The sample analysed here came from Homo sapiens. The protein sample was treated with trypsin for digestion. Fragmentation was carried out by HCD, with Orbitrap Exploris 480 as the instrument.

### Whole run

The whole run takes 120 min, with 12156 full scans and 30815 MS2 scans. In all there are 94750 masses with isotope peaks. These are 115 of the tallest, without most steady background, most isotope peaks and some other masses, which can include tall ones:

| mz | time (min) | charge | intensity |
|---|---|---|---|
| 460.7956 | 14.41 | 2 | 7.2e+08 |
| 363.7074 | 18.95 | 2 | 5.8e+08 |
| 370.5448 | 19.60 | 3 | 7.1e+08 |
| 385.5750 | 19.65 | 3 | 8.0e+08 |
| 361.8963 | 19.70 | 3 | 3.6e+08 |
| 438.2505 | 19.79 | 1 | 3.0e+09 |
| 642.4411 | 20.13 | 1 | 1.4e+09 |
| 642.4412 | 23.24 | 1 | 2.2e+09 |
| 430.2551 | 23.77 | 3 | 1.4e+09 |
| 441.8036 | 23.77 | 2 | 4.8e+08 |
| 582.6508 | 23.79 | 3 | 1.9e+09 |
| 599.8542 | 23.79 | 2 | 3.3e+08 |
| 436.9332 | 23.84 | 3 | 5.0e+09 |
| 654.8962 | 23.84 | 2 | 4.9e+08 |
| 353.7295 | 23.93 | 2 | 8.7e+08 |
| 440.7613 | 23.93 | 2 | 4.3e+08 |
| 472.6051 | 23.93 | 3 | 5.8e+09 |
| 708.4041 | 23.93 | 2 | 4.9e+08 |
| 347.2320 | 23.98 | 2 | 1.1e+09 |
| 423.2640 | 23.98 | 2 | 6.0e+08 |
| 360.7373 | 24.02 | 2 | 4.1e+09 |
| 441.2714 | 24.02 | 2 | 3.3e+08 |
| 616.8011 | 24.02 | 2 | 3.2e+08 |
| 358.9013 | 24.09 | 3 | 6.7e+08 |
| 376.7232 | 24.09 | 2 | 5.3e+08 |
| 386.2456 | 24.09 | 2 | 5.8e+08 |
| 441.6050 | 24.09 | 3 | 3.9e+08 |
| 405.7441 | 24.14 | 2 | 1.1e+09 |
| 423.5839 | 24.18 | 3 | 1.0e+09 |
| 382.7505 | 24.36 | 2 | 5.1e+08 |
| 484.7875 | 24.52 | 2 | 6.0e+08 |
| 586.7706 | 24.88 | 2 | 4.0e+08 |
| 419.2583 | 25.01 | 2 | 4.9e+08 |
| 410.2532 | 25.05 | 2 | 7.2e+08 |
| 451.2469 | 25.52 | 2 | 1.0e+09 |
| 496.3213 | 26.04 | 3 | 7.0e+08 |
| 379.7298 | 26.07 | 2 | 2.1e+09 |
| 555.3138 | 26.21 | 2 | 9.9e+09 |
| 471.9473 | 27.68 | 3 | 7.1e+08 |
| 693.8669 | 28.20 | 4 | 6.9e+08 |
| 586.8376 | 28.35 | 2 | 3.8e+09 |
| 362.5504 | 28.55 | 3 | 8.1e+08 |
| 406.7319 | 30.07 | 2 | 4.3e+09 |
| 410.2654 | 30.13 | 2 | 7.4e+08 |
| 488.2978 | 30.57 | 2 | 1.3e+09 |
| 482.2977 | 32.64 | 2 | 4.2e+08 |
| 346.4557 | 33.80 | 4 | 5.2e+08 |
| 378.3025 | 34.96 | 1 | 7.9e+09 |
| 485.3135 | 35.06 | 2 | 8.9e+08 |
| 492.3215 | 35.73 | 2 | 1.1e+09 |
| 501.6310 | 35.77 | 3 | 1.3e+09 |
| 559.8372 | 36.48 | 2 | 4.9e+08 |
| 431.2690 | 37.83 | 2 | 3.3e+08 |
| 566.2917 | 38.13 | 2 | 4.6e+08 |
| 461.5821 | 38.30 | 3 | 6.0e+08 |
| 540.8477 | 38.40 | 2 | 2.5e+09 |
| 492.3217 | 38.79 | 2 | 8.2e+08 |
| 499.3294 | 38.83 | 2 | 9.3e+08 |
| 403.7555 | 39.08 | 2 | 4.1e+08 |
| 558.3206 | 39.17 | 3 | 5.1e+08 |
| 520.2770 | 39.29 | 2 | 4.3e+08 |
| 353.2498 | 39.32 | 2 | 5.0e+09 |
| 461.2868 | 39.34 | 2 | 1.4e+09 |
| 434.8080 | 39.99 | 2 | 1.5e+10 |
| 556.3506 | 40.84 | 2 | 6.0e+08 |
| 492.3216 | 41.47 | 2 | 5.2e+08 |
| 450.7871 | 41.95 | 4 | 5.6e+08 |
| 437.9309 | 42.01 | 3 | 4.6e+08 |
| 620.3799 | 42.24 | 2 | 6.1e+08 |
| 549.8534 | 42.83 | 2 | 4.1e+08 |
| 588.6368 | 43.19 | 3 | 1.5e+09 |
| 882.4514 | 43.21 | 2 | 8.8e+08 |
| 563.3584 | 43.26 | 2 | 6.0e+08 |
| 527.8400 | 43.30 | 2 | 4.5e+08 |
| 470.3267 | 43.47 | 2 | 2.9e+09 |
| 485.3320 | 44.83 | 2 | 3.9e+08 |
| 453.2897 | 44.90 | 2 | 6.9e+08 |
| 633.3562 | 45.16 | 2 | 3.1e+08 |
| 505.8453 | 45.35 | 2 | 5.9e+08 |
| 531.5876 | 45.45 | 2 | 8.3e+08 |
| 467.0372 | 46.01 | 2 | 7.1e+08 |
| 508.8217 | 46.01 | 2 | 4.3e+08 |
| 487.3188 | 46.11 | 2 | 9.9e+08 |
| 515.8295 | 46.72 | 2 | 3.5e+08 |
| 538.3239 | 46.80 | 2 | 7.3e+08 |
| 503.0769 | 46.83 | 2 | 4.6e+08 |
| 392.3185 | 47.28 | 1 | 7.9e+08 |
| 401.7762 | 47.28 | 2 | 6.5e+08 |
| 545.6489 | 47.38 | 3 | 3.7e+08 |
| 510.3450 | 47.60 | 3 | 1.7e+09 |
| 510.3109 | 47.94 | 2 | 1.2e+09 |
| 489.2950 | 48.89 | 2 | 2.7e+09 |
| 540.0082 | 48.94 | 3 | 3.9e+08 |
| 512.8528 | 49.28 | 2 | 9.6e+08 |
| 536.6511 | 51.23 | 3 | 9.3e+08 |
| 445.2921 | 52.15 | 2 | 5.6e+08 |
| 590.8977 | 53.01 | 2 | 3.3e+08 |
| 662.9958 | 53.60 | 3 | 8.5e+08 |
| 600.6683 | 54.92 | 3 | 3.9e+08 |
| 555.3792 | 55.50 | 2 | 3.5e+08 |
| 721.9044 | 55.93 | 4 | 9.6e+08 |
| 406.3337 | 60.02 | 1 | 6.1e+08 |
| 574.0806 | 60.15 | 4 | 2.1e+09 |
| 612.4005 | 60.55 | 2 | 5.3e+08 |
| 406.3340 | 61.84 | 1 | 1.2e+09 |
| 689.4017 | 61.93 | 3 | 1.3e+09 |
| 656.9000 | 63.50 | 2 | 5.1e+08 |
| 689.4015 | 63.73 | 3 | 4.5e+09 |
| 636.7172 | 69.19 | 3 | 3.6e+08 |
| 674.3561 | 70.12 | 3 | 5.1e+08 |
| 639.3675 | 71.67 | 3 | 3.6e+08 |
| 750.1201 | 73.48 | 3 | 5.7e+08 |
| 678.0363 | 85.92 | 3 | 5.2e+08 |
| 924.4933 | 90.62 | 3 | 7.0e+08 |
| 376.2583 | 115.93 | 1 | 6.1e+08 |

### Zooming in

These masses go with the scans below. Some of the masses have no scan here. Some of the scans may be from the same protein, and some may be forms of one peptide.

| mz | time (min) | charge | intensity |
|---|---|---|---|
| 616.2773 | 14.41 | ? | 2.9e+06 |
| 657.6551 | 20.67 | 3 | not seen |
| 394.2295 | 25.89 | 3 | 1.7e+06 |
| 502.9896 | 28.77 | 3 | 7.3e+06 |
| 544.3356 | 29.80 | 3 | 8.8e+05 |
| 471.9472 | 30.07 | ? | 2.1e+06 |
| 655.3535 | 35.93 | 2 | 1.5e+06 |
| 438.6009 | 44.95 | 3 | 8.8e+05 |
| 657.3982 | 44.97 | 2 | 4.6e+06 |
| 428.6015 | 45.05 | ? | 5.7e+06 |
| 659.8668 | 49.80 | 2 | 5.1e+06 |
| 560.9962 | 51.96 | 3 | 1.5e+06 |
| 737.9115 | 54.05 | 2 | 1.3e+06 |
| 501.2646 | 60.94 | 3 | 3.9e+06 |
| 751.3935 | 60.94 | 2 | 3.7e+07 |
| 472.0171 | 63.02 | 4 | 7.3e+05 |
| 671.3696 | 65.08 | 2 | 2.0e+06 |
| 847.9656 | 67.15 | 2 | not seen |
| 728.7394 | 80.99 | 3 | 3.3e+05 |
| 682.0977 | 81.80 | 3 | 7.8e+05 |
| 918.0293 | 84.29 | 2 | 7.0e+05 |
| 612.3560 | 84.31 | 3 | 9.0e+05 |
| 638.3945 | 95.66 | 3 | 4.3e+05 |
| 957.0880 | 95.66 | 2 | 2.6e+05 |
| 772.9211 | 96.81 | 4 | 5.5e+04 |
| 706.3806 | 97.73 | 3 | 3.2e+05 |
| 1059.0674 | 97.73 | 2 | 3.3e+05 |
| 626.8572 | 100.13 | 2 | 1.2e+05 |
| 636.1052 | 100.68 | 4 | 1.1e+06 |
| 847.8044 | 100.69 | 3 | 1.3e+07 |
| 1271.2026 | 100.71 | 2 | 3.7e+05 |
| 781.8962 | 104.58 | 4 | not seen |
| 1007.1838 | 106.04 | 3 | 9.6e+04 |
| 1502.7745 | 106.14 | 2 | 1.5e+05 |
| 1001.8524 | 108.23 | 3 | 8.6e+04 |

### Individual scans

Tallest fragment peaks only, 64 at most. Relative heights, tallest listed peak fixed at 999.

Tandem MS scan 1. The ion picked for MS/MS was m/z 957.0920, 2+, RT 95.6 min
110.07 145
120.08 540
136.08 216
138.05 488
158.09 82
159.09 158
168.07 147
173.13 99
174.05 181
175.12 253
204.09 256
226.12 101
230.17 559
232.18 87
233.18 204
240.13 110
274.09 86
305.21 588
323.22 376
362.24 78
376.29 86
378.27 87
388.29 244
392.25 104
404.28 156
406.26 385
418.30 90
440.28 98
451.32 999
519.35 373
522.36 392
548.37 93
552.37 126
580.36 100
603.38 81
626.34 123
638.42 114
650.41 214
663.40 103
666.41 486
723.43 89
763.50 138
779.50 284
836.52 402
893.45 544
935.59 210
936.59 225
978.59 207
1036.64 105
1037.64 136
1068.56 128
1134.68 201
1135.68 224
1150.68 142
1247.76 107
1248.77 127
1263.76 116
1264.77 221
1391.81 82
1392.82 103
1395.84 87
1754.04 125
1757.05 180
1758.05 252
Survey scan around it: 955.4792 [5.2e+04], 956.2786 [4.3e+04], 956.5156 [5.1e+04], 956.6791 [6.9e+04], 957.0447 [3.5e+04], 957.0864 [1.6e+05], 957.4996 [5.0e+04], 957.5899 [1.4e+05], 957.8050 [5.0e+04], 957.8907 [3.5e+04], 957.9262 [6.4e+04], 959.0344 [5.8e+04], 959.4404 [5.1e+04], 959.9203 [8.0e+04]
ID: (+304.21)-TLFLGVTNLQAK(+304.21)
Reliability: near certain
Runners-up: none close
Protein: Collagen alpha-1(XIV) chain (COL14A1, Q05707)
What each peak is:
451.32 y1
305.21 whole tag
120.08 immonium F
666.41 b3
836.52 b5
522.36 y2
406.26 b1
519.35 b2
779.50 b4
936.59 b6+i
1135.68 y8+i
650.41 y3
935.59 b6
978.59 y6
1134.68 y8
1150.68 b8
763.50 y4
1037.64 b7+i
1248.77 y9+i
1263.76 b9
638.42 a3
1247.76 y9
1036.64 b7
1392.82 b10+i
378.27 a1
1391.81 b10

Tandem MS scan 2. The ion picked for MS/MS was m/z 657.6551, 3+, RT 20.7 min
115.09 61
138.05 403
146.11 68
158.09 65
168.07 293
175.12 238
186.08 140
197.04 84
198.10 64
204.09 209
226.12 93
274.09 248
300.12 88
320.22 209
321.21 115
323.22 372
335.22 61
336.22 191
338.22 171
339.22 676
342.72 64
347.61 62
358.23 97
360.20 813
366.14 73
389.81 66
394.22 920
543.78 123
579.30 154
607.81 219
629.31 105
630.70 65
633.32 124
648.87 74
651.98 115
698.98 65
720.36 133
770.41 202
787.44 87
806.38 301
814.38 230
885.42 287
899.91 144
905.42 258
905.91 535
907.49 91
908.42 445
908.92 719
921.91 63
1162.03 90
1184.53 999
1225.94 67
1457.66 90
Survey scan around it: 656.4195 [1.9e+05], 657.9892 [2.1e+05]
ID: (+304.21)-GPRGDP(+15.99)GEAGPQGDQGR
Reliability: toss-up
Runners-up: none close
Protein: Collagen alpha-1(VI) chain (COL6A1, P12109), if the peptide is right
What each peak is:
1184.53 y12
394.22 b5(2+)
360.20 y3
806.38 b14(2+)
885.42 y9
175.12 y1
814.38 y8
607.81 b10(2+)
770.41 b5-17
579.30 b9(2+)
720.36 b12(2+)
543.78 b8(2+)
651.98 p-17(3+)
226.12 int PQ
300.12 int P(+15.99)GE
787.44 b5
158.09 y1-17

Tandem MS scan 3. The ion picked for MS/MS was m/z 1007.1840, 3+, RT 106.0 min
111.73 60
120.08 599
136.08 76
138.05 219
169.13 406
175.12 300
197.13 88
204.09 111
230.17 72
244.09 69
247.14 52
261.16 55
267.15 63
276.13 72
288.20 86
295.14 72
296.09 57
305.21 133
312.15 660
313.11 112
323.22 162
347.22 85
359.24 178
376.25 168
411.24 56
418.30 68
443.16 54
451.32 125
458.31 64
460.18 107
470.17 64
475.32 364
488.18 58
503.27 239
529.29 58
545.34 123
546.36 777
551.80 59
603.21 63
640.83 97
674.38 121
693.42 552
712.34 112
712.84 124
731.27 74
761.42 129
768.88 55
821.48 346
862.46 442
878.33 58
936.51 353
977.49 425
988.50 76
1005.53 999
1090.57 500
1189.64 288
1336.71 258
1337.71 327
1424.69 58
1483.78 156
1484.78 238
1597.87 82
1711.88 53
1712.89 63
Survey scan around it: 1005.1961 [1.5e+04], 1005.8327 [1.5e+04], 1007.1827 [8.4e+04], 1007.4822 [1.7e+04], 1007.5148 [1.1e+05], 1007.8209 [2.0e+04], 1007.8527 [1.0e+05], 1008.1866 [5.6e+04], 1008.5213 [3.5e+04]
ID: (+304.21)-AVAFQDC(+57.02)P(+15.99)VDLFFVLDTSESVALR
Reliability: likely
Runners-up: none close
Protein: Collagen alpha-1(VI) chain (COL6A1, P12109), if the peptide is right
What each peak is:
546.36 b3
120.08 immonium F
693.42 b4
1090.57 y10
862.46 y8
977.49 y9
475.32 b2
936.51 b6
821.48 b5
1337.71 y12+i
175.12 y1
1189.64 y11
1336.71 y12
1484.78 y13+i
359.24 y3
376.25 b1
1483.78 y13
305.21 whole tag
761.42 y7
545.34 y5
674.38 y6
288.20 y2
276.13 int FQ
295.14 int FF
244.09 int QD
458.31 y4
267.15 int FF-28
1712.89 y15+i
488.18 int DC(+57.02)P(+15.99)V
261.16 int LF
1711.88 y15
247.14 int FV

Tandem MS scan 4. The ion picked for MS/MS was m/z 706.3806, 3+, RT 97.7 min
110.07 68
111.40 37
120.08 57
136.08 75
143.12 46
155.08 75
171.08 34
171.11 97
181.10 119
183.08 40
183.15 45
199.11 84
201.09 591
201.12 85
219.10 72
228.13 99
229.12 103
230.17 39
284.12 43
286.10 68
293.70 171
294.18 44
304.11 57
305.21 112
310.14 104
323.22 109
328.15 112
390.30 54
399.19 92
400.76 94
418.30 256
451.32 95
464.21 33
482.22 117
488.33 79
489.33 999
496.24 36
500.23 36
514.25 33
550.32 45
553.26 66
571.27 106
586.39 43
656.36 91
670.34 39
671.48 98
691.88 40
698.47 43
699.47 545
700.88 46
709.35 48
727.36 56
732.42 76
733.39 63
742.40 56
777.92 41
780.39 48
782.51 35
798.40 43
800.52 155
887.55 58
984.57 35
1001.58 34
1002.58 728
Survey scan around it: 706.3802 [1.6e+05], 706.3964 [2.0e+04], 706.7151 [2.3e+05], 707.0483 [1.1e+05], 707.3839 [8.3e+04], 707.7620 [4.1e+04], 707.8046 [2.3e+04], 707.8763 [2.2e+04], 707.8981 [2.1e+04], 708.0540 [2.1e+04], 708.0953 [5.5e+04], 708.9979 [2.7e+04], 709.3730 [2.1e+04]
ID: (+304.21)-LAPITSDPTEATAVGAVEA
Reliability: very likely
Runners-up: none close
Protein: Pyruvate kinase PKM (PKM, P14618)
What each peak is:
489.33 b2
1002.58 b7
201.09 y2-18
699.47 b4
418.30 b1
800.52 b5
181.10 int PT-18
328.15 int PTE
305.21 whole tag
571.27 int PTEATA
310.14 int PTE-18
229.12 int VE
228.13 int AVG
671.48 a4
171.11 int AV
399.19 int PTEA
201.12 int VE-28
199.11 int PT
219.10 y2
286.10 int TSD-18
887.55 b6
304.11 int TSD
390.30 a1
143.12 int AV-28
586.39 b3
500.23 int PTEAT
984.57 b7-18
782.51 b5-18
514.25 int PITSD

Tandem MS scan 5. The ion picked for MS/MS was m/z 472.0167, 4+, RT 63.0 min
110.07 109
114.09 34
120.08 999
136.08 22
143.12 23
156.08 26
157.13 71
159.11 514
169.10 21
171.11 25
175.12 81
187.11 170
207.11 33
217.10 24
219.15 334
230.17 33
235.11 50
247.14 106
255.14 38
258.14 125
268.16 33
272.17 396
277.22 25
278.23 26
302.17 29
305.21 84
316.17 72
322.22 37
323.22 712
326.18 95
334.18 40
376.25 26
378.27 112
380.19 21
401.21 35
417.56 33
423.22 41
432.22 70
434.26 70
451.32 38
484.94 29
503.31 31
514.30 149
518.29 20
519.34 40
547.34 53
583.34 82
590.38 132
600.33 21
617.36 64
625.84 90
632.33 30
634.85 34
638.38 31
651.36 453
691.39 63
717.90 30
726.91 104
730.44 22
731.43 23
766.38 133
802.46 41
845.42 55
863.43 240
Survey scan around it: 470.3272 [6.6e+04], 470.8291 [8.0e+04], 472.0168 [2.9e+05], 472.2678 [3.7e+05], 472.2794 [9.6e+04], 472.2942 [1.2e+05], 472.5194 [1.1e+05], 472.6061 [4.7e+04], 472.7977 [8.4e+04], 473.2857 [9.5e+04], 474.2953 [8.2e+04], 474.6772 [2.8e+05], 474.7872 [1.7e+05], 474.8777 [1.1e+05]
ID: (+304.21)-VFSVAITPDHLEPR
Reliability: near certain
Runners-up: none close
Protein: Collagen alpha-1(VI) chain (COL6A1, P12109)
What each peak is:
120.08 immonium F
159.11 int SV-28
651.36 y5
272.17 y2
863.43 y7
187.11 int SV
514.30 y4
766.38 y6
258.14 int SVA
110.07 immonium H
326.18 y5(2+)
305.21 whole tag
175.12 y1
316.17 int FSV-18
432.22 y7(2+)
845.42 y7-18
235.11 int FS
423.22 y7-18(2+)
334.18 int FSV
255.14 y2-17
401.21 y3
207.11 int FS-28
638.38 b3
171.11 int VA
217.10 int FS-18
143.12 int VA-28
380.19 int HLE
169.10 int SV-18

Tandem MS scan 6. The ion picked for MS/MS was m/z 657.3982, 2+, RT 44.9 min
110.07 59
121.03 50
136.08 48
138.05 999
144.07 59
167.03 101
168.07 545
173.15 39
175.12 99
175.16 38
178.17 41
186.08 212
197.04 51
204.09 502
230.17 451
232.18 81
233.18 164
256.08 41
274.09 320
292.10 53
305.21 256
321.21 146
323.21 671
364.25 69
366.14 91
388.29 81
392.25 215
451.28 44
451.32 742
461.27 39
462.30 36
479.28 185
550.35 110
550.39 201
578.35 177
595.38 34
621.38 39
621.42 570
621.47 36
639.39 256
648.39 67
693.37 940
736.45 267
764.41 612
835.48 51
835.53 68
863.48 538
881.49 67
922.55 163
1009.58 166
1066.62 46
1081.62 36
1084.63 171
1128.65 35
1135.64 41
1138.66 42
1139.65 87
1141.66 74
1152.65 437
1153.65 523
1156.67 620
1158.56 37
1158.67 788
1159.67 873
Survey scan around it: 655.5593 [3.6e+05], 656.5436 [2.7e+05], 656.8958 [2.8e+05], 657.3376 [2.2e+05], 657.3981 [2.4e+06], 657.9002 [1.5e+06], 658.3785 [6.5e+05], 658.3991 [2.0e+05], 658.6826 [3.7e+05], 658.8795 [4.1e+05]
ID: (+304.21)-SSVDAVK(+304.21)
Reliability: near certain
Runners-up: none close
Protein: Collagen alpha-1(VI) chain (COL6A1, P12109)
What each peak is:
693.37 b4
451.32 y1
764.41 b5
621.42 y3
863.48 b6
736.45 y4
305.21 whole tag
392.25 b1
550.39 y2
479.28 b2
578.35 b3
922.55 y6
550.35 a3
364.25 a1
835.53 y5
648.39 p-18(2+)
835.48 a6
451.28 a2
461.27 b2-18

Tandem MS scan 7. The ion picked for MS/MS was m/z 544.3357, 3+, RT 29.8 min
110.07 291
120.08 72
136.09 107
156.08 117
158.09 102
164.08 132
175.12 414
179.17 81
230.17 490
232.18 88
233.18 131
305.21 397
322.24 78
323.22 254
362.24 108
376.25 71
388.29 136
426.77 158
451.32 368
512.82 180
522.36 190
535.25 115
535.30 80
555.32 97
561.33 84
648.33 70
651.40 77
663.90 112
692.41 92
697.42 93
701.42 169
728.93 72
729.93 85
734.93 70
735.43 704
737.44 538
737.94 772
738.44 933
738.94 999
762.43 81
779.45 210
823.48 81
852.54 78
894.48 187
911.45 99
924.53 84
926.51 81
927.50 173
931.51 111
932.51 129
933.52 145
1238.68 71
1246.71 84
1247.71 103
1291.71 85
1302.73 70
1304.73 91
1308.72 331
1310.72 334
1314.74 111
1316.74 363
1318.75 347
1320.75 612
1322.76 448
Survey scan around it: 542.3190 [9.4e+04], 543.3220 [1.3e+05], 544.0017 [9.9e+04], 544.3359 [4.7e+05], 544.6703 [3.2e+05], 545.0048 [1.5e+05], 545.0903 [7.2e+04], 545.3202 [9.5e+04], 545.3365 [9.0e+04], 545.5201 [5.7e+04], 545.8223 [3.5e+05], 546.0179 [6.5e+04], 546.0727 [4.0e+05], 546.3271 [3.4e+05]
ID: no reliable match

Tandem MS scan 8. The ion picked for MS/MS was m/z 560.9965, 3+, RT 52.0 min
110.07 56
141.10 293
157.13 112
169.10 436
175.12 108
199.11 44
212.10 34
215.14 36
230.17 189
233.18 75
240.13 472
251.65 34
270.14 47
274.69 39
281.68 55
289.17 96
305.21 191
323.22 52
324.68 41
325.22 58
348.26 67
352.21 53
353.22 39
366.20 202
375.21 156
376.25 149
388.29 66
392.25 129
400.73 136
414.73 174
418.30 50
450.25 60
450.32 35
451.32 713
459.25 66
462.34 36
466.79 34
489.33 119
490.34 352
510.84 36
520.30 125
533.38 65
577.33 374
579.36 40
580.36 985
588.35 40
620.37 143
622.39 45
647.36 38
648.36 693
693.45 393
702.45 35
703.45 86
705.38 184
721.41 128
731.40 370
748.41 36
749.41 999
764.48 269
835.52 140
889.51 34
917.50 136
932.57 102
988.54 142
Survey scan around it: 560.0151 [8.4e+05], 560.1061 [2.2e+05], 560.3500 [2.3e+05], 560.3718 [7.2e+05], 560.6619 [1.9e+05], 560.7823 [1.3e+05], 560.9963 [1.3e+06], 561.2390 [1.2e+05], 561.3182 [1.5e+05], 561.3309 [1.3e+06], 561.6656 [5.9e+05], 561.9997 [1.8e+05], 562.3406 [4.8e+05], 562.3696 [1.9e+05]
ID: (+304.21)-SQGATPAAIEK(+304.21)
Reliability: near certain
Runners-up: none close
Protein: Collagen alpha-1(VI) chain (COL6A1, P12109)
What each peak is:
749.41 b5
580.36 y2
451.32 y1
648.36 b4
240.13 int PAA
169.10 int PA
693.45 y3
577.33 b3
731.40 b5-18
141.10 int PA-28
764.48 y4
305.21 whole tag
620.37 a4
988.54 b8
835.52 y5
917.50 b7
392.25 b1
721.41 a5
520.30 b2
932.57 y6
281.68 y2-18(2+)
270.14 int ATP
199.11 int TP
353.22 int PAAI
889.51 a7
466.79 y6(2+)

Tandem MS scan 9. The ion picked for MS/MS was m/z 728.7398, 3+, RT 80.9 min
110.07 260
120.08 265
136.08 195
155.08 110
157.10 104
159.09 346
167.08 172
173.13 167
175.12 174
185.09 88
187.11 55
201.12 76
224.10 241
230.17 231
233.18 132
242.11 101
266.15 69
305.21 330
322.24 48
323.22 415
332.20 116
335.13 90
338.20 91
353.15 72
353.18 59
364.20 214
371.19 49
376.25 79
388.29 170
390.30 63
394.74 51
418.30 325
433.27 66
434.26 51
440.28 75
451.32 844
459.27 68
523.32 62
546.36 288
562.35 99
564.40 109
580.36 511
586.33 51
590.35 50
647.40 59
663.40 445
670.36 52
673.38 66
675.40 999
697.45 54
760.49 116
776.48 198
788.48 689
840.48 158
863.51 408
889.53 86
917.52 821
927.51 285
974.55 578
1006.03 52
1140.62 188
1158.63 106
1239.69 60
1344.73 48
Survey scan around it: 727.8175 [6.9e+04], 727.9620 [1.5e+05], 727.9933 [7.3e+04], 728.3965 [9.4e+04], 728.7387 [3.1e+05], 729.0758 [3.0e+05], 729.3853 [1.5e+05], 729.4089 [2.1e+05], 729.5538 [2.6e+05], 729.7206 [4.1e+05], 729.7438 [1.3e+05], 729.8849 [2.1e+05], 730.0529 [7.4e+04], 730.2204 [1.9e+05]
ID: (+304.21)-LQEIEGPSVSIM(+15.99)EK(+304.21)
Reliability: near certain
Runners-up: none close
Protein: Collagen alpha-1(XIV) chain (COL14A1, Q05707)
What each peak is:
675.40 b3
451.32 y1
917.52 b5
788.48 b4
974.55 b6
580.36 y2
663.40 y3-64
863.51 y5-64
305.21 whole tag
418.30 b1
546.36 b2
927.51 y5
224.10 int GPS-18
364.20 y3(2+)
776.48 y4-64
1140.62 b8-18
167.08 int PS-18
173.13 int SI-28
840.48 y4
332.20 y3-64(2+)
760.49 a4
155.08 int GP
1158.63 b8
157.10 int PS-28
242.11 int GPS
562.35 y2-18
185.09 int PS
889.53 a5
201.12 int SI
390.30 a1
1239.69 b9-18
647.40 a3
353.18 int QEI-18
187.11 int SV
371.19 int QEI
1344.73 b10

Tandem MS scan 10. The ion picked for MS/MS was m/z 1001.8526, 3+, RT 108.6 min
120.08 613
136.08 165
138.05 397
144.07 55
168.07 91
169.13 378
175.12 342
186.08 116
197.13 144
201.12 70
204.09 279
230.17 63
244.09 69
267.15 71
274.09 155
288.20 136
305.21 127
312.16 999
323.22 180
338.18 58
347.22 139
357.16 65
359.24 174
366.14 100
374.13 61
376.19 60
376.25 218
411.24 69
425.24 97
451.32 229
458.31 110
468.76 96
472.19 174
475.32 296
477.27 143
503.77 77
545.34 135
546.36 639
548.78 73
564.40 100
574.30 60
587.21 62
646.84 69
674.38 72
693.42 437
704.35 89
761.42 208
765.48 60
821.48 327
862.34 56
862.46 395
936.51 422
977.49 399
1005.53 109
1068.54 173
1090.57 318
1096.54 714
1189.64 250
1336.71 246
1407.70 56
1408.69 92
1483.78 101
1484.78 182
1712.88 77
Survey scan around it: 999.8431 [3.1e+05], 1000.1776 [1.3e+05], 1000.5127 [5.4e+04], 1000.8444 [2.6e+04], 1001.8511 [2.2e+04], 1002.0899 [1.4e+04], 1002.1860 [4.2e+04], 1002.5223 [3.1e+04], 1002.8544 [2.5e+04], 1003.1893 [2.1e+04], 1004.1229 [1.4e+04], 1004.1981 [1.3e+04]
ID: (+304.21)-AVAFQDC(+57.02)PVDLFFVLDTSESVALR
Reliability: near certain
Runners-up: none close
Protein: Collagen alpha-1(VI) chain (COL6A1, P12109)
What each peak is:
312.16 int PVD
1096.54 b7
546.36 b3
120.08 immonium F
693.42 b4
936.51 b6
977.49 y9
862.46 y8
169.13 int PV-28
175.12 y1
821.48 b5
1090.57 y10
475.32 b2
1189.64 y11
1336.71 y12
376.25 b1
761.42 y7
472.19 int DC(+57.02)PV
359.24 y3
1068.54 a7
197.13 int PV
288.20 y2
545.34 y5
305.21 whole tag
458.31 y4
1483.78 y13
425.24 int PVDL
674.38 y6
244.09 int QD
357.16 int C(+57.02)PV
376.19 int DLF
1407.70 b10

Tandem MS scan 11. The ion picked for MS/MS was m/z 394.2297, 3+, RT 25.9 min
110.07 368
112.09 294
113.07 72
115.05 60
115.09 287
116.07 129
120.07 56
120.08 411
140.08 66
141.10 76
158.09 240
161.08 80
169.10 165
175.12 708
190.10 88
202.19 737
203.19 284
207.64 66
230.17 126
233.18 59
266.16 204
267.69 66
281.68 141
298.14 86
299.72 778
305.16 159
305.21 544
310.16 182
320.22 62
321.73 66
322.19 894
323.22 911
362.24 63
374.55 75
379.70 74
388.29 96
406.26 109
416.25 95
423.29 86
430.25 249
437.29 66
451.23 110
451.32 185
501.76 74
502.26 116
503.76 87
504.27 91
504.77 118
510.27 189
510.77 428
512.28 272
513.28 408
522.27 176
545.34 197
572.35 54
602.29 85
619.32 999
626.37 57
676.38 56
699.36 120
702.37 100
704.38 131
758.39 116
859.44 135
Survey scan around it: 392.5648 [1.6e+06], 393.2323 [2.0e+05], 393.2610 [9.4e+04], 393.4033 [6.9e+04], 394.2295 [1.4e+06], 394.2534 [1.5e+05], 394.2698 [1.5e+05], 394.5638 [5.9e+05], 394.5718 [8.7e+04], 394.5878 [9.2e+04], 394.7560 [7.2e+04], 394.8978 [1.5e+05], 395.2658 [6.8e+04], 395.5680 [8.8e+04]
ID: (+304.21)-TRPAEFR
Reliability: near certain
Runners-up: none close
Protein: Aldehyde dehydrogenase family 3 member B1 (ALDH3B1, P43353)
What each peak is:
619.32 y5
322.19 y2
175.12 y1
305.21 whole tag
120.08 immonium F
112.09 immonium R-17
430.25 b5(2+)
158.09 y1-17
545.34 b2-17
310.16 y5(2+)
522.27 y4
305.16 y2-17
281.68 b2(2+)
758.39 y6-17
451.23 y3
406.26 b1
298.14 int PAE
602.29 y5-17
379.70 y6-17(2+)

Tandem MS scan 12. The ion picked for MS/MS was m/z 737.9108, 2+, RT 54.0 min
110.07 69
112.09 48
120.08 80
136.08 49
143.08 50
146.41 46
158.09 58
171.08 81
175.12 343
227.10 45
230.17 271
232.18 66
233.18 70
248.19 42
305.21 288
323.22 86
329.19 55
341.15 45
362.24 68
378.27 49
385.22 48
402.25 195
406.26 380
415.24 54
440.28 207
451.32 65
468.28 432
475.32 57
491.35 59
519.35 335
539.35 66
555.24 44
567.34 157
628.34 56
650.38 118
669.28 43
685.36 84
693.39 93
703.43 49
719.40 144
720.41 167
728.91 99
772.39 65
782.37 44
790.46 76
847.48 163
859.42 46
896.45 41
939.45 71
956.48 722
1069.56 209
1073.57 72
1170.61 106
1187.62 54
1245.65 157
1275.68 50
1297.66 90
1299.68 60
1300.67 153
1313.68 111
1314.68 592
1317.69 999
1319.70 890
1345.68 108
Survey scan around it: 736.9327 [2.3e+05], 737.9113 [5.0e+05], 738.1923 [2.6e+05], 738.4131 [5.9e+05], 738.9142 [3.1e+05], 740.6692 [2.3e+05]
ID: (+304.21)-TLPSSGPQ(+0.98)NLR
Reliability: near certain
Runners-up: none close
Protein: Collagen alpha-1(XIV) chain (COL14A1, Q05707)
What each peak is:
956.48 y9
406.26 b1
175.12 y1
519.35 b2
305.21 whole tag
1069.56 y10
402.25 y3
847.48 b6
728.91 p-18(2+)
685.36 y6
790.46 b5
1073.57 b8
939.45 y9-17
772.39 y7
491.35 a2
158.09 y1-17
628.34 y5
1187.62 b9
378.27 a1
703.43 b4
385.22 y3-17
112.09 immonium R-17
859.42 y8
341.15 int PQ(+0.98)N
555.24 int PSSGPQ(+0.98)

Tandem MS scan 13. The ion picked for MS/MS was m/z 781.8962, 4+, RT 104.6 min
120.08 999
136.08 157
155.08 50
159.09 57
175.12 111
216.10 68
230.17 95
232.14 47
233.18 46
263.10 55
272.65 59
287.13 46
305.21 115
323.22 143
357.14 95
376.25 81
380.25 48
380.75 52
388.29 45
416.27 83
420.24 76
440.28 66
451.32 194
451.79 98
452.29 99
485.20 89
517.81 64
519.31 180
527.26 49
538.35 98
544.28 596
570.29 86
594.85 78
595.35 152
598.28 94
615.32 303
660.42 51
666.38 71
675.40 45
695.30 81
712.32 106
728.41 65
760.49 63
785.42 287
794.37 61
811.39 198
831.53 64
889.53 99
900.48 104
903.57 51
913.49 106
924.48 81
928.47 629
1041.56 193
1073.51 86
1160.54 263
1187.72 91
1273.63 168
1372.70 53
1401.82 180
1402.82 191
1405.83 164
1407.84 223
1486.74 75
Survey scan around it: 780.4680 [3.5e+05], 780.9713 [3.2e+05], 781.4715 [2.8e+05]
ID: (+304.21)-DVFDFIPGSDQLNVISC(+57.02)QGLAPSQGR
Reliability: near certain
Runners-up: none close
Protein: Collagen alpha-1(VI) chain (COL6A1, P12109)
What each peak is:
120.08 immonium F
928.47 b5
544.28 y5
615.32 y6
785.42 y8
1160.54 y11
1041.56 b6
519.31 b2
1273.63 y12
305.21 whole tag
175.12 y1
913.49 y9
900.48 a5
357.14 int PGSD
598.28 int PGSDQL
485.20 int PGSDQ
1073.51 y10
420.24 b1
1486.74 y14
666.38 b3
216.10 int SQ
440.28 int LNVI
728.41 y7
272.65 y5(2+)
263.10 int FD
1372.70 y13
155.08 int PG
527.26 y5-17
232.14 y2

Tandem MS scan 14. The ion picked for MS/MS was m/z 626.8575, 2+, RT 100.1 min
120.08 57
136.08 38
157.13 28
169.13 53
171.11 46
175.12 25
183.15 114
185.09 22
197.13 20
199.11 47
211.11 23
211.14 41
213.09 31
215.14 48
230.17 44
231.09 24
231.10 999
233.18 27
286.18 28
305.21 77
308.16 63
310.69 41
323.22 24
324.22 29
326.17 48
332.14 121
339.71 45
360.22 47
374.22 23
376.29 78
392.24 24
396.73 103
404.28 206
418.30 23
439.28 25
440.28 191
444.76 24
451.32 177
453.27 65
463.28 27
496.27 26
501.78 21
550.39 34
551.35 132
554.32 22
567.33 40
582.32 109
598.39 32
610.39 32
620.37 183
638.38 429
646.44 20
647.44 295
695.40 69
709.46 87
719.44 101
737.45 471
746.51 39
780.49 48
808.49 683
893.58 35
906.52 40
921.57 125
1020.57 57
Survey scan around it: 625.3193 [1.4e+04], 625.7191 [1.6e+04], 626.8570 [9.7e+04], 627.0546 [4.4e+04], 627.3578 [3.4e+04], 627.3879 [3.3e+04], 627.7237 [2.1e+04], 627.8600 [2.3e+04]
ID: (+304.21)-VFSVAITPD
Reliability: near certain
Runners-up: none close
Protein: Collagen alpha-1(VI) chain (COL6A1, P12109)
What each peak is:
231.10 y2
808.49 b5
737.45 b4
638.38 b3
404.28 b1
620.37 b3-18
551.35 b2
921.57 b6
332.14 y3
719.44 b4-18
709.46 a4
376.29 a1
305.21 whole tag
120.08 immonium F
215.14 int IT
780.49 a5
199.11 int TP
171.11 int VA
893.58 a6
610.39 a3
213.09 y2-18
286.18 int AIT
197.13 int IT-18

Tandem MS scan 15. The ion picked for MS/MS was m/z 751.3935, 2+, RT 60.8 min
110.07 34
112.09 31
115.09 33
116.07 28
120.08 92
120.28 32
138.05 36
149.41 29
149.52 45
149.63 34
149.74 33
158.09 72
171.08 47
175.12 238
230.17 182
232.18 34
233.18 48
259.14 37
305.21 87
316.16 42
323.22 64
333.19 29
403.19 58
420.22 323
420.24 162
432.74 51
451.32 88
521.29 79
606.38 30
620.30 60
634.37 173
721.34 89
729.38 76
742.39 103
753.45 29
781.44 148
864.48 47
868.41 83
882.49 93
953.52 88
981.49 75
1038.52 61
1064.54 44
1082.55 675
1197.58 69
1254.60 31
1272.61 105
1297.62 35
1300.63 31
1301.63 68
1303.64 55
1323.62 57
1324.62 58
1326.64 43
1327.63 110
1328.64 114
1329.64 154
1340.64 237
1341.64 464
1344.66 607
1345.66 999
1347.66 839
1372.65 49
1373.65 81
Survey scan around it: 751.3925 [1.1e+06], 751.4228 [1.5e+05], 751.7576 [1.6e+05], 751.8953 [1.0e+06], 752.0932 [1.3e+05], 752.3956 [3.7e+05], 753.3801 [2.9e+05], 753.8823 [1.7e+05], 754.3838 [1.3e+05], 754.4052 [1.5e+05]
ID: (+304.21)-DTLFTAESGTR
Reliability: near certain
Runners-up: none close
Protein: Collagen alpha-1(XIV) chain (COL14A1, Q05707)
What each peak is:
420.22 y4
175.12 y1
634.37 b3
420.24 b1
781.44 b4
742.39 p-18(2+)
882.49 b5
120.08 immonium F
721.34 y7
953.52 b6
305.21 whole tag
868.41 y8
521.29 b2
981.49 y9
158.09 y1-17
620.30 y6
403.19 y4-17
864.48 b5-18
316.16 y3-17
259.14 y2-17
112.09 immonium R-17
606.38 a3
753.45 a4
333.19 y3

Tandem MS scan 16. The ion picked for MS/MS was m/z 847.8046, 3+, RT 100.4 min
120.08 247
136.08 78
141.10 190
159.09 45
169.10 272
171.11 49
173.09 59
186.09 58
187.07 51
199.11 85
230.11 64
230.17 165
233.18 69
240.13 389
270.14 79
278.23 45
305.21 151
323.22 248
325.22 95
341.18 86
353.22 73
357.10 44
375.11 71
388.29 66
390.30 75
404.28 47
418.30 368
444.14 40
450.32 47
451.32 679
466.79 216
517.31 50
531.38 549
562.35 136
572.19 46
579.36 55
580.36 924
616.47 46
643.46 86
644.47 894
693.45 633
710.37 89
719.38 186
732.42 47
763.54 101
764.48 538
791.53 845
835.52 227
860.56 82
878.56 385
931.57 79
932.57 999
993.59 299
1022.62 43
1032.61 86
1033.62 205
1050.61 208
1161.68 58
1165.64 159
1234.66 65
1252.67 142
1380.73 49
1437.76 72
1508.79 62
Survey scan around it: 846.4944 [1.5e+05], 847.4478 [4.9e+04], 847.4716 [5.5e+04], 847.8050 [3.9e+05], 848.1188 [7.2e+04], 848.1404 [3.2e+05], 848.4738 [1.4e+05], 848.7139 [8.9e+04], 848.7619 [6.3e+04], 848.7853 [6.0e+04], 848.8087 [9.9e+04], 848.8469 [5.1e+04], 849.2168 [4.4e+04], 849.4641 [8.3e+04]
Relative to scan 8, this peptide measures about 860.42 Da heavier. Recurring here: scan 8's y1, y2, y3, y4, y5, y6 and y6(2+). Shifted by that mass: scan 8's b1 to 1252.67 (b9 here), b2 to 1380.73 (b10 here), b3 to 1437.76 (b11 here), b4 to 1508.79 (b12 here).
ID: (+304.21)-LLLFSDGN(+0.98)SQGATPAAIEK(+304.21)
Reliability: near certain
Runners-up: none close
Protein: Collagen alpha-1(VI) chain (COL6A1, P12109)
What each peak is:
932.57 y6
580.36 y2
644.47 b3
791.53 b4
451.32 y1
693.45 y3
531.38 b2
764.48 y4
240.13 int PAA
878.56 b5
418.30 b1
993.59 b6
169.10 int PA
120.08 immonium F
835.52 y5
466.79 y6(2+)
1050.61 b7
1033.62 y7
141.10 int PA-28
1165.64 b8
305.21 whole tag
1252.67 b9
562.35 y2-18
763.54 a4
1032.61 b7-18
341.18 int ATPA
199.11 int TP
860.56 b5-18
270.14 int ATP
390.30 a1
353.22 int PAAI
1437.76 b11
375.11 int SDGN(+0.98)
1234.66 b9-18
230.11 int GAT
1508.79 b12
173.09 int AT
186.09 int QG
1161.68 y9
517.31 y7(2+)
1380.73 b10
171.11 int TP-28
616.47 a3
1022.62 a7

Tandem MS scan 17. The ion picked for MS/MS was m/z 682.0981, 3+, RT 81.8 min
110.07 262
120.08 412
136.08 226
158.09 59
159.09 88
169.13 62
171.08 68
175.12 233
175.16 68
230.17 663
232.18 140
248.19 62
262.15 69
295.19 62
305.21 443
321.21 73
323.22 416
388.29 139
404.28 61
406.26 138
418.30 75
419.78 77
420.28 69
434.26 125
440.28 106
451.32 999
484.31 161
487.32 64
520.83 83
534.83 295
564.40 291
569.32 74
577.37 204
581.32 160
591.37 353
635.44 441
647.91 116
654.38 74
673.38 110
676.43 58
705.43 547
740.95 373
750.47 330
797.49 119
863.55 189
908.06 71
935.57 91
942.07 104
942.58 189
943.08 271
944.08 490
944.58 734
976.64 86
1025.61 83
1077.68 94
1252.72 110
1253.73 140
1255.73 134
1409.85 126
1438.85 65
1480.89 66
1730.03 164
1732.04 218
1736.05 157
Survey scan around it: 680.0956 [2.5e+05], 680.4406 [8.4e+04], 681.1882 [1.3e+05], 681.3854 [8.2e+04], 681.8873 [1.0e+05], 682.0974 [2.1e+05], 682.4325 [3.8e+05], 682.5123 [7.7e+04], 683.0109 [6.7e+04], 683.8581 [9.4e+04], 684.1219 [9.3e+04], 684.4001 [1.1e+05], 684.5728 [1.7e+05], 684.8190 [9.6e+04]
ID: (+304.21)-TK(+304.21)ETLLDAIK(+304.21)
Reliability: near certain
Runners-up: none close
Protein: Collagen alpha-1(XIV) chain (COL14A1, Q05707)
What each peak is:
451.32 y1
705.43 b7(2+)
305.21 whole tag
635.44 y3
740.95 b8(2+)
591.37 b5(2+)
750.47 y4
534.83 b4(2+)
564.40 y2
863.55 y5
484.31 b3(2+)
406.26 b1
1409.85 b7
797.49 b9(2+)
647.91 b6(2+)
1077.68 y7
976.64 y6
419.78 b2(2+)
1480.89 b8
676.43 p-17(3+)

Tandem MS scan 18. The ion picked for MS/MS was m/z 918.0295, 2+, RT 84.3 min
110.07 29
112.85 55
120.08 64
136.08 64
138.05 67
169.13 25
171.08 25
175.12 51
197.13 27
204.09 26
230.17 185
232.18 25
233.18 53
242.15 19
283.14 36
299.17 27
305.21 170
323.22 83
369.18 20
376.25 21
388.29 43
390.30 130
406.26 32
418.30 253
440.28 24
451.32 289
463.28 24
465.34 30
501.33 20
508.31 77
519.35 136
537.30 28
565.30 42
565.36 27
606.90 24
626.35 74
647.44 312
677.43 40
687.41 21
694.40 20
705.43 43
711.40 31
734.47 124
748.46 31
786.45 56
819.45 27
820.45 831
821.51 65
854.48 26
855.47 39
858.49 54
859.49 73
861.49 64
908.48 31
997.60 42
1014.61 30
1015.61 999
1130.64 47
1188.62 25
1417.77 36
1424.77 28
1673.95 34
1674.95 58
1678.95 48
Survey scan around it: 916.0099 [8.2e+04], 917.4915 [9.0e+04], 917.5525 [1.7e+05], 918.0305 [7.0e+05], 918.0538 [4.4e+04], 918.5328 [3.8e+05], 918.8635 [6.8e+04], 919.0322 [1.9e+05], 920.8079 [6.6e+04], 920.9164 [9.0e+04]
ID: (+304.21)-ITWDPPSSPVK(+304.21)
Reliability: near certain
Runners-up: none close
Protein: Collagen alpha-1(XIV) chain (COL14A1, Q05707)
What each peak is:
1015.61 y7
820.45 b4
647.44 y3
451.32 y1
418.30 b1
305.21 whole tag
519.35 b2
390.30 a1
734.47 y4
508.31 y7(2+)
821.51 y5
1130.64 y8
705.43 b3
997.60 y7-18
565.30 int PPSSPV
677.43 a3
1417.77 y10
197.13 int PV
1188.62 b8
169.13 int PV-28
687.41 b3-18
501.33 b2-18
369.18 int PPSS

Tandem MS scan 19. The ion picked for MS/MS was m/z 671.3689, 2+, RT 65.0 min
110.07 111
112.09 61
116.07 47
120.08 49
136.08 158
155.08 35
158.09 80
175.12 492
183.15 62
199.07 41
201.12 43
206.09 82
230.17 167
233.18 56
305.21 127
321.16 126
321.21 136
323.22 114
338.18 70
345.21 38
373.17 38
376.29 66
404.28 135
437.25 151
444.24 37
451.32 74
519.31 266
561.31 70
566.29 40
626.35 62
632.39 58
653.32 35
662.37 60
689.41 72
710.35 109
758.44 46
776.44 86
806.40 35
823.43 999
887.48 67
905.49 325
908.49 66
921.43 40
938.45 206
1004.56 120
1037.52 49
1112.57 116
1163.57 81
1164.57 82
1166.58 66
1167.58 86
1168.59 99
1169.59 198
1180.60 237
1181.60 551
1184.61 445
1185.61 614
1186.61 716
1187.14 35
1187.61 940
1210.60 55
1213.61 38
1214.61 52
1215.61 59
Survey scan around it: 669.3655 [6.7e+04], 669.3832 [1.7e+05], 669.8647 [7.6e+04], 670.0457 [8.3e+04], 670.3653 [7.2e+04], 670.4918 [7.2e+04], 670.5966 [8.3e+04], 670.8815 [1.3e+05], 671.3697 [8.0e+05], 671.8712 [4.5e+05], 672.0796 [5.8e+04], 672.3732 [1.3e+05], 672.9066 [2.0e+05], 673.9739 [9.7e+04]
ID: (+304.21)-VDLGSEVYR
Reliability: near certain
Runners-up: none close
Protein: PDZ and LIM domain protein 4 (PDLIM4, P50479)
What each peak is:
823.43 y7
175.12 y1
905.49 b6
519.31 b2
938.45 y8
136.08 immonium Y
437.25 y3
404.28 b1
305.21 whole tag
321.16 y2-17
1004.56 b7
710.35 y6
776.44 b5
158.09 y1-17
689.41 b4
338.18 y2
887.48 b6-18
376.29 a1
112.09 immonium R-17
662.37 p-18(2+)
632.39 b3
758.44 b5-18
921.43 y8-17
566.29 y4
373.17 int DLGS
653.32 y5
806.40 y7-17

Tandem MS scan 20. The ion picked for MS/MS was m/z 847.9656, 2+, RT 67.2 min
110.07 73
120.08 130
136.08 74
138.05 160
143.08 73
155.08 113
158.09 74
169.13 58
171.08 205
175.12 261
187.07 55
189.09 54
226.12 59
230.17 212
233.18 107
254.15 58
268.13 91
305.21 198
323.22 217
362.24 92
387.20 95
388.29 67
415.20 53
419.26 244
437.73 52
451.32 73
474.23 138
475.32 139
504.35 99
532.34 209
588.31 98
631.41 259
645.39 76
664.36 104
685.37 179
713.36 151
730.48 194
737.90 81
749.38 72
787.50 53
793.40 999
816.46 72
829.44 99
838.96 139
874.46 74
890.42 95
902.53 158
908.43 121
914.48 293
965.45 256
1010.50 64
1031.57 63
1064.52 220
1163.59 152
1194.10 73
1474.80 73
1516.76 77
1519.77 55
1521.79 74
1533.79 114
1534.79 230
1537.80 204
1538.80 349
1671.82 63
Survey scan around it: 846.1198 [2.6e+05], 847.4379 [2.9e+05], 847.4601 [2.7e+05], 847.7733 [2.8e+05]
ID: (+304.21)-NLVVGDETTSSLR
Reliability: near certain
Runners-up: none close
Protein: Collagen alpha-1(XIV) chain (COL14A1, Q05707)
What each peak is:
793.40 y7
175.12 y1
631.41 b3
965.45 y9
419.26 b1
1064.52 y10
532.34 b2
171.08 int TS-18
305.21 whole tag
730.48 b4
902.53 b6
1163.59 y11
838.96 p-18(2+)
474.23 y9-18(2+)
908.43 y8
664.36 y6
504.35 a2
890.42 y8-18
158.09 y1-17
1031.57 b7
189.09 int TS
787.50 b5

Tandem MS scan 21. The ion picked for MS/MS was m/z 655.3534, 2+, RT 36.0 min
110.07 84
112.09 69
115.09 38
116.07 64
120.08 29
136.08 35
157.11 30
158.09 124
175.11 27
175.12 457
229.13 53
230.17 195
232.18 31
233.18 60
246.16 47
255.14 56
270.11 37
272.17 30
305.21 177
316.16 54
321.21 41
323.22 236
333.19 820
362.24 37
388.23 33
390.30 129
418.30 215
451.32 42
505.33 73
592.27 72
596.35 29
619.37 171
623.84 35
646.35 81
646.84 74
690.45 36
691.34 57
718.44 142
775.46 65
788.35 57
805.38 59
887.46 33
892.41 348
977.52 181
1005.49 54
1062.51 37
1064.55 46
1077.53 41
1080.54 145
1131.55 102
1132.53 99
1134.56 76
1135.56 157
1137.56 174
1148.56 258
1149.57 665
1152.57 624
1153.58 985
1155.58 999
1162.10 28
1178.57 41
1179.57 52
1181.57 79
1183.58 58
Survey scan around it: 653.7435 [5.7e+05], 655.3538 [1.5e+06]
ID: (+304.21)-ISNVGSN(+0.98)SAR
Reliability: near certain
Runners-up: none close
Protein: Collagen alpha-1(XIV) chain (COL14A1, Q05707)
What each peak is:
333.19 y3
175.12 y1
892.41 y9
418.30 b1
977.52 b7
305.21 whole tag
619.37 b3
718.44 b4
390.30 a1
158.09 y1-17
646.35 p-18(2+)
646.84 p-17(2+)
505.33 b2
592.27 y6
112.09 immonium R-17
775.46 b5
805.38 y8
691.34 y7
788.35 y8-17
316.16 y3-17
229.13 y2-17
246.16 y2
1064.55 b8
690.45 a4
157.11 y1-18

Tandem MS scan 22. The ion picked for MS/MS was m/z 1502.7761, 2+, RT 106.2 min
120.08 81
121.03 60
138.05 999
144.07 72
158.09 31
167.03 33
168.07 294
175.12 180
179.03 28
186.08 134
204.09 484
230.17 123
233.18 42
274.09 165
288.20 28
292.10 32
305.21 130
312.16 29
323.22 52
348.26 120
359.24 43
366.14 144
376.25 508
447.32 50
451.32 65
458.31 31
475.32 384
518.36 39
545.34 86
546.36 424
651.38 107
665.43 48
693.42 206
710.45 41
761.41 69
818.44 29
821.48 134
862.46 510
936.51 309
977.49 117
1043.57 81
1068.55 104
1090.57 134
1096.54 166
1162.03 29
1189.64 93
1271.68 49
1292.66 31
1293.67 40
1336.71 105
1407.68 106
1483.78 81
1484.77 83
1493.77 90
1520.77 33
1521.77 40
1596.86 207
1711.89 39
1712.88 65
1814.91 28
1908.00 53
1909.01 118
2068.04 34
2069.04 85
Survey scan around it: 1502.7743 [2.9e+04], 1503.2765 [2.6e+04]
ID: (+304.21)-AVAFQDC(+57.02)PVDLFFVLDTSESVALR isolated at M+1
Reliability: near certain
Runners-up: none close
Protein: Collagen alpha-1(VI) chain (COL6A1, P12109)
What each peak is:
862.46 y8
376.25 b1
546.36 b3
475.32 b2
936.51 b6
1596.86 y14
693.42 b4
175.12 y1
1096.54 b7
1090.57 y10
821.48 b5
305.21 whole tag
348.26 a1
1909.01 y17+i
977.49 y9
1407.68 b10
1336.71 y12
1068.55 a7
1189.64 y11
1493.77 p-17(2+)
545.34 y5
2069.04 y18+i
1484.77 y13+i
1483.78 y13
120.08 immonium F
761.41 y7
1712.88 y15+i
1908.00 y17
447.32 a2
665.43 a4
359.24 y3
1521.77 b11+i
1293.67 b9+i
1711.89 y15
518.36 a3
2068.04 y18
1520.77 b11
158.09 y1-17
458.31 y4
1292.66 b9
312.16 int PVD
1814.91 b13
288.20 y2

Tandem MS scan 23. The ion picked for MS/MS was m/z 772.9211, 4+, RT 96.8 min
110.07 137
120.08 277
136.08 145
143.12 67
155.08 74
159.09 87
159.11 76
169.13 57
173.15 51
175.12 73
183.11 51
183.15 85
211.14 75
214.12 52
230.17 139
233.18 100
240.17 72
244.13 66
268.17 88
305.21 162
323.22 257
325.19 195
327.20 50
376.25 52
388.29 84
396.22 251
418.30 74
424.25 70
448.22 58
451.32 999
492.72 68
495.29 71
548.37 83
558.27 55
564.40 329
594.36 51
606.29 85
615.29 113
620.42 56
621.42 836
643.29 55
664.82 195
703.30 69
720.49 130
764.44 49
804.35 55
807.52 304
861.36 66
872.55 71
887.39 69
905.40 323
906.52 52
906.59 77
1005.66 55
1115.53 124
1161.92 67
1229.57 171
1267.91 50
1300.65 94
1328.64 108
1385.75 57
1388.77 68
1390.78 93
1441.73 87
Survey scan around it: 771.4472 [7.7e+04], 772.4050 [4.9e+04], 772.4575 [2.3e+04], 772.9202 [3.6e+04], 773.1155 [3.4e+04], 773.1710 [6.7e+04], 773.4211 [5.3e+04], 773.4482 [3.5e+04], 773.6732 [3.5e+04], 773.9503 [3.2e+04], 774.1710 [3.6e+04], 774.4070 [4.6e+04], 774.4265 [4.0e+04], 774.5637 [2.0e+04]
ID: SDTQRDTTPLNVLC(+57.02)SPGIQVVSVGIK(+304.21)
Reliability: near certain
Runners-up: none close
Protein: Collagen alpha-1(VI) chain (COL6A1, P12109)
What each peak is:
451.32 y1
621.42 y3
564.40 y2
905.40 b8
807.52 y5
396.22 int PGIQ
664.82 b12(2+)
325.19 int PLN
1229.57 b11
305.21 whole tag
720.49 y4
1115.53 b10
615.29 b11(2+)
1328.64 b12
1300.65 a12
268.17 int PGI
1441.73 b13
183.15 int PL-28
606.29 b11-18(2+)
906.59 y6
211.14 int PL
155.08 int PG
495.29 int PGIQV
424.25 int PLNV
703.30 b6
887.39 b8-18
492.72 b9-18(2+)
244.13 int SVG
1005.66 y7
558.27 b10(2+)
804.35 b7
214.12 int NV
594.36 int PGIQVV
327.20 int LNV

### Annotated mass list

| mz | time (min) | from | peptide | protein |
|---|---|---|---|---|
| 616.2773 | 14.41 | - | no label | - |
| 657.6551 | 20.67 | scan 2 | (+304.21)-GPRGDP(+15.99)GEAGPQGDQGR (only a guess) | COL6A1, if the peptide is right |
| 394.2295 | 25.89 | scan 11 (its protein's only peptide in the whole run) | (+304.21)-TRPAEFR | ALDH3B1 (rests on one peptide) |
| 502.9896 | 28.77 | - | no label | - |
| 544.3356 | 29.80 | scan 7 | no label | - |
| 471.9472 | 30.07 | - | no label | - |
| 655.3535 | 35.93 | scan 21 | (+304.21)-ISNVGSN(+0.98)SAR | COL14A1 |
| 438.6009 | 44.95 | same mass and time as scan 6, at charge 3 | (+304.21)-SSVDAVK(+304.21) | COL6A1 |
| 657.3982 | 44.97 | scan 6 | (+304.21)-SSVDAVK(+304.21) | COL6A1 |
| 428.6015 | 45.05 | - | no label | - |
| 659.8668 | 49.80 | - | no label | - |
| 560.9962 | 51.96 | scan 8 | (+304.21)-SQGATPAAIEK(+304.21) | COL6A1 |
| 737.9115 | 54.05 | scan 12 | (+304.21)-TLPSSGPQ(+0.98)NLR | COL14A1 |
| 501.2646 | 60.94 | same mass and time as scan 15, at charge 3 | (+304.21)-DTLFTAESGTR | COL14A1 |
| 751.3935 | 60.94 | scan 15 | (+304.21)-DTLFTAESGTR | COL14A1 |
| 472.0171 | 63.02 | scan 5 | (+304.21)-VFSVAITPDHLEPR | COL6A1 |
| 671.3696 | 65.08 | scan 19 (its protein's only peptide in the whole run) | (+304.21)-VDLGSEVYR | PDLIM4 (rests on one peptide) |
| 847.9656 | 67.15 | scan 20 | (+304.21)-NLVVGDETTSSLR | COL14A1 |
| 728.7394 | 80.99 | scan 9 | (+304.21)-LQEIEGPSVSIM(+15.99)EK(+304.21) | COL14A1 |
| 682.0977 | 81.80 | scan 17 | (+304.21)-TK(+304.21)ETLLDAIK(+304.21) | COL14A1 |
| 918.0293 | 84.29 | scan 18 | (+304.21)-ITWDPPSSPVK(+304.21) | COL14A1 |
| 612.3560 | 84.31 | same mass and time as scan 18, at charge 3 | (+304.21)-ITWDPPSSPVK(+304.21) | COL14A1 |
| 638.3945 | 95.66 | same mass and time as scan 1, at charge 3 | (+304.21)-TLFLGVTNLQAK(+304.21) | COL14A1 |
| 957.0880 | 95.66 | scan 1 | (+304.21)-TLFLGVTNLQAK(+304.21) | COL14A1 |
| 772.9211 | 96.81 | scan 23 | SDTQRDTTPLNVLC(+57.02)SPGIQVVSVGIK(+304.21) | COL6A1 |
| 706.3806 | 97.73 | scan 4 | (+304.21)-LAPITSDPTEATAVGAVEA | PKM |
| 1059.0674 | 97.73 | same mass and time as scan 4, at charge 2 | (+304.21)-LAPITSDPTEATAVGAVEA | PKM |
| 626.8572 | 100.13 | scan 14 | (+304.21)-VFSVAITPD | COL6A1 |
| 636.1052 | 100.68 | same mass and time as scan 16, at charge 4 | (+304.21)-LLLFSDGN(+0.98)SQGATPAAIEK(+304.21) | COL6A1 |
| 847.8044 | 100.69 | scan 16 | (+304.21)-LLLFSDGN(+0.98)SQGATPAAIEK(+304.21) | COL6A1 |
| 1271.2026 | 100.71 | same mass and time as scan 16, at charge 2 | (+304.21)-LLLFSDGN(+0.98)SQGATPAAIEK(+304.21) | COL6A1 |
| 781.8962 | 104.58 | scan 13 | (+304.21)-DVFDFIPGSDQLNVISC(+57.02)QGLAPSQGR | COL6A1 |
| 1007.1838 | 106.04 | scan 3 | (+304.21)-AVAFQDC(+57.02)P(+15.99)VDLFFVLDTSESVALR (uncertain) | COL6A1, if the peptide is right |
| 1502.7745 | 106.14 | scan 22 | (+304.21)-AVAFQDC(+57.02)PVDLFFVLDTSESVALR isolated at M+1 | COL6A1 |
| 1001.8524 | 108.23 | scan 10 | (+304.21)-AVAFQDC(+57.02)PVDLFFVLDTSESVALR | COL6A1 |

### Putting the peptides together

- Scans 1, 9, 12, 15, 17, 18, 20 and 21: 8 peptides of Collagen alpha-1(XIV) chain (COL14A1, Q05707). These scans cover residues 543-552, 740-752, 826-836, 847-857, 917-928, 991-1004, 1092-1101 and 1121-1131 of its 1796 residues.
- Scans 5, 6, 8, 10, 13, 14, 16, 22 and 23: 8 peptides of Collagen alpha-1(VI) chain (COL6A1, P12109). These scans cover residues 28-51, 115-121, 186-199, 732-783 and 939-957 of its 1028 residues. Scans 2 and 3 may belong here too.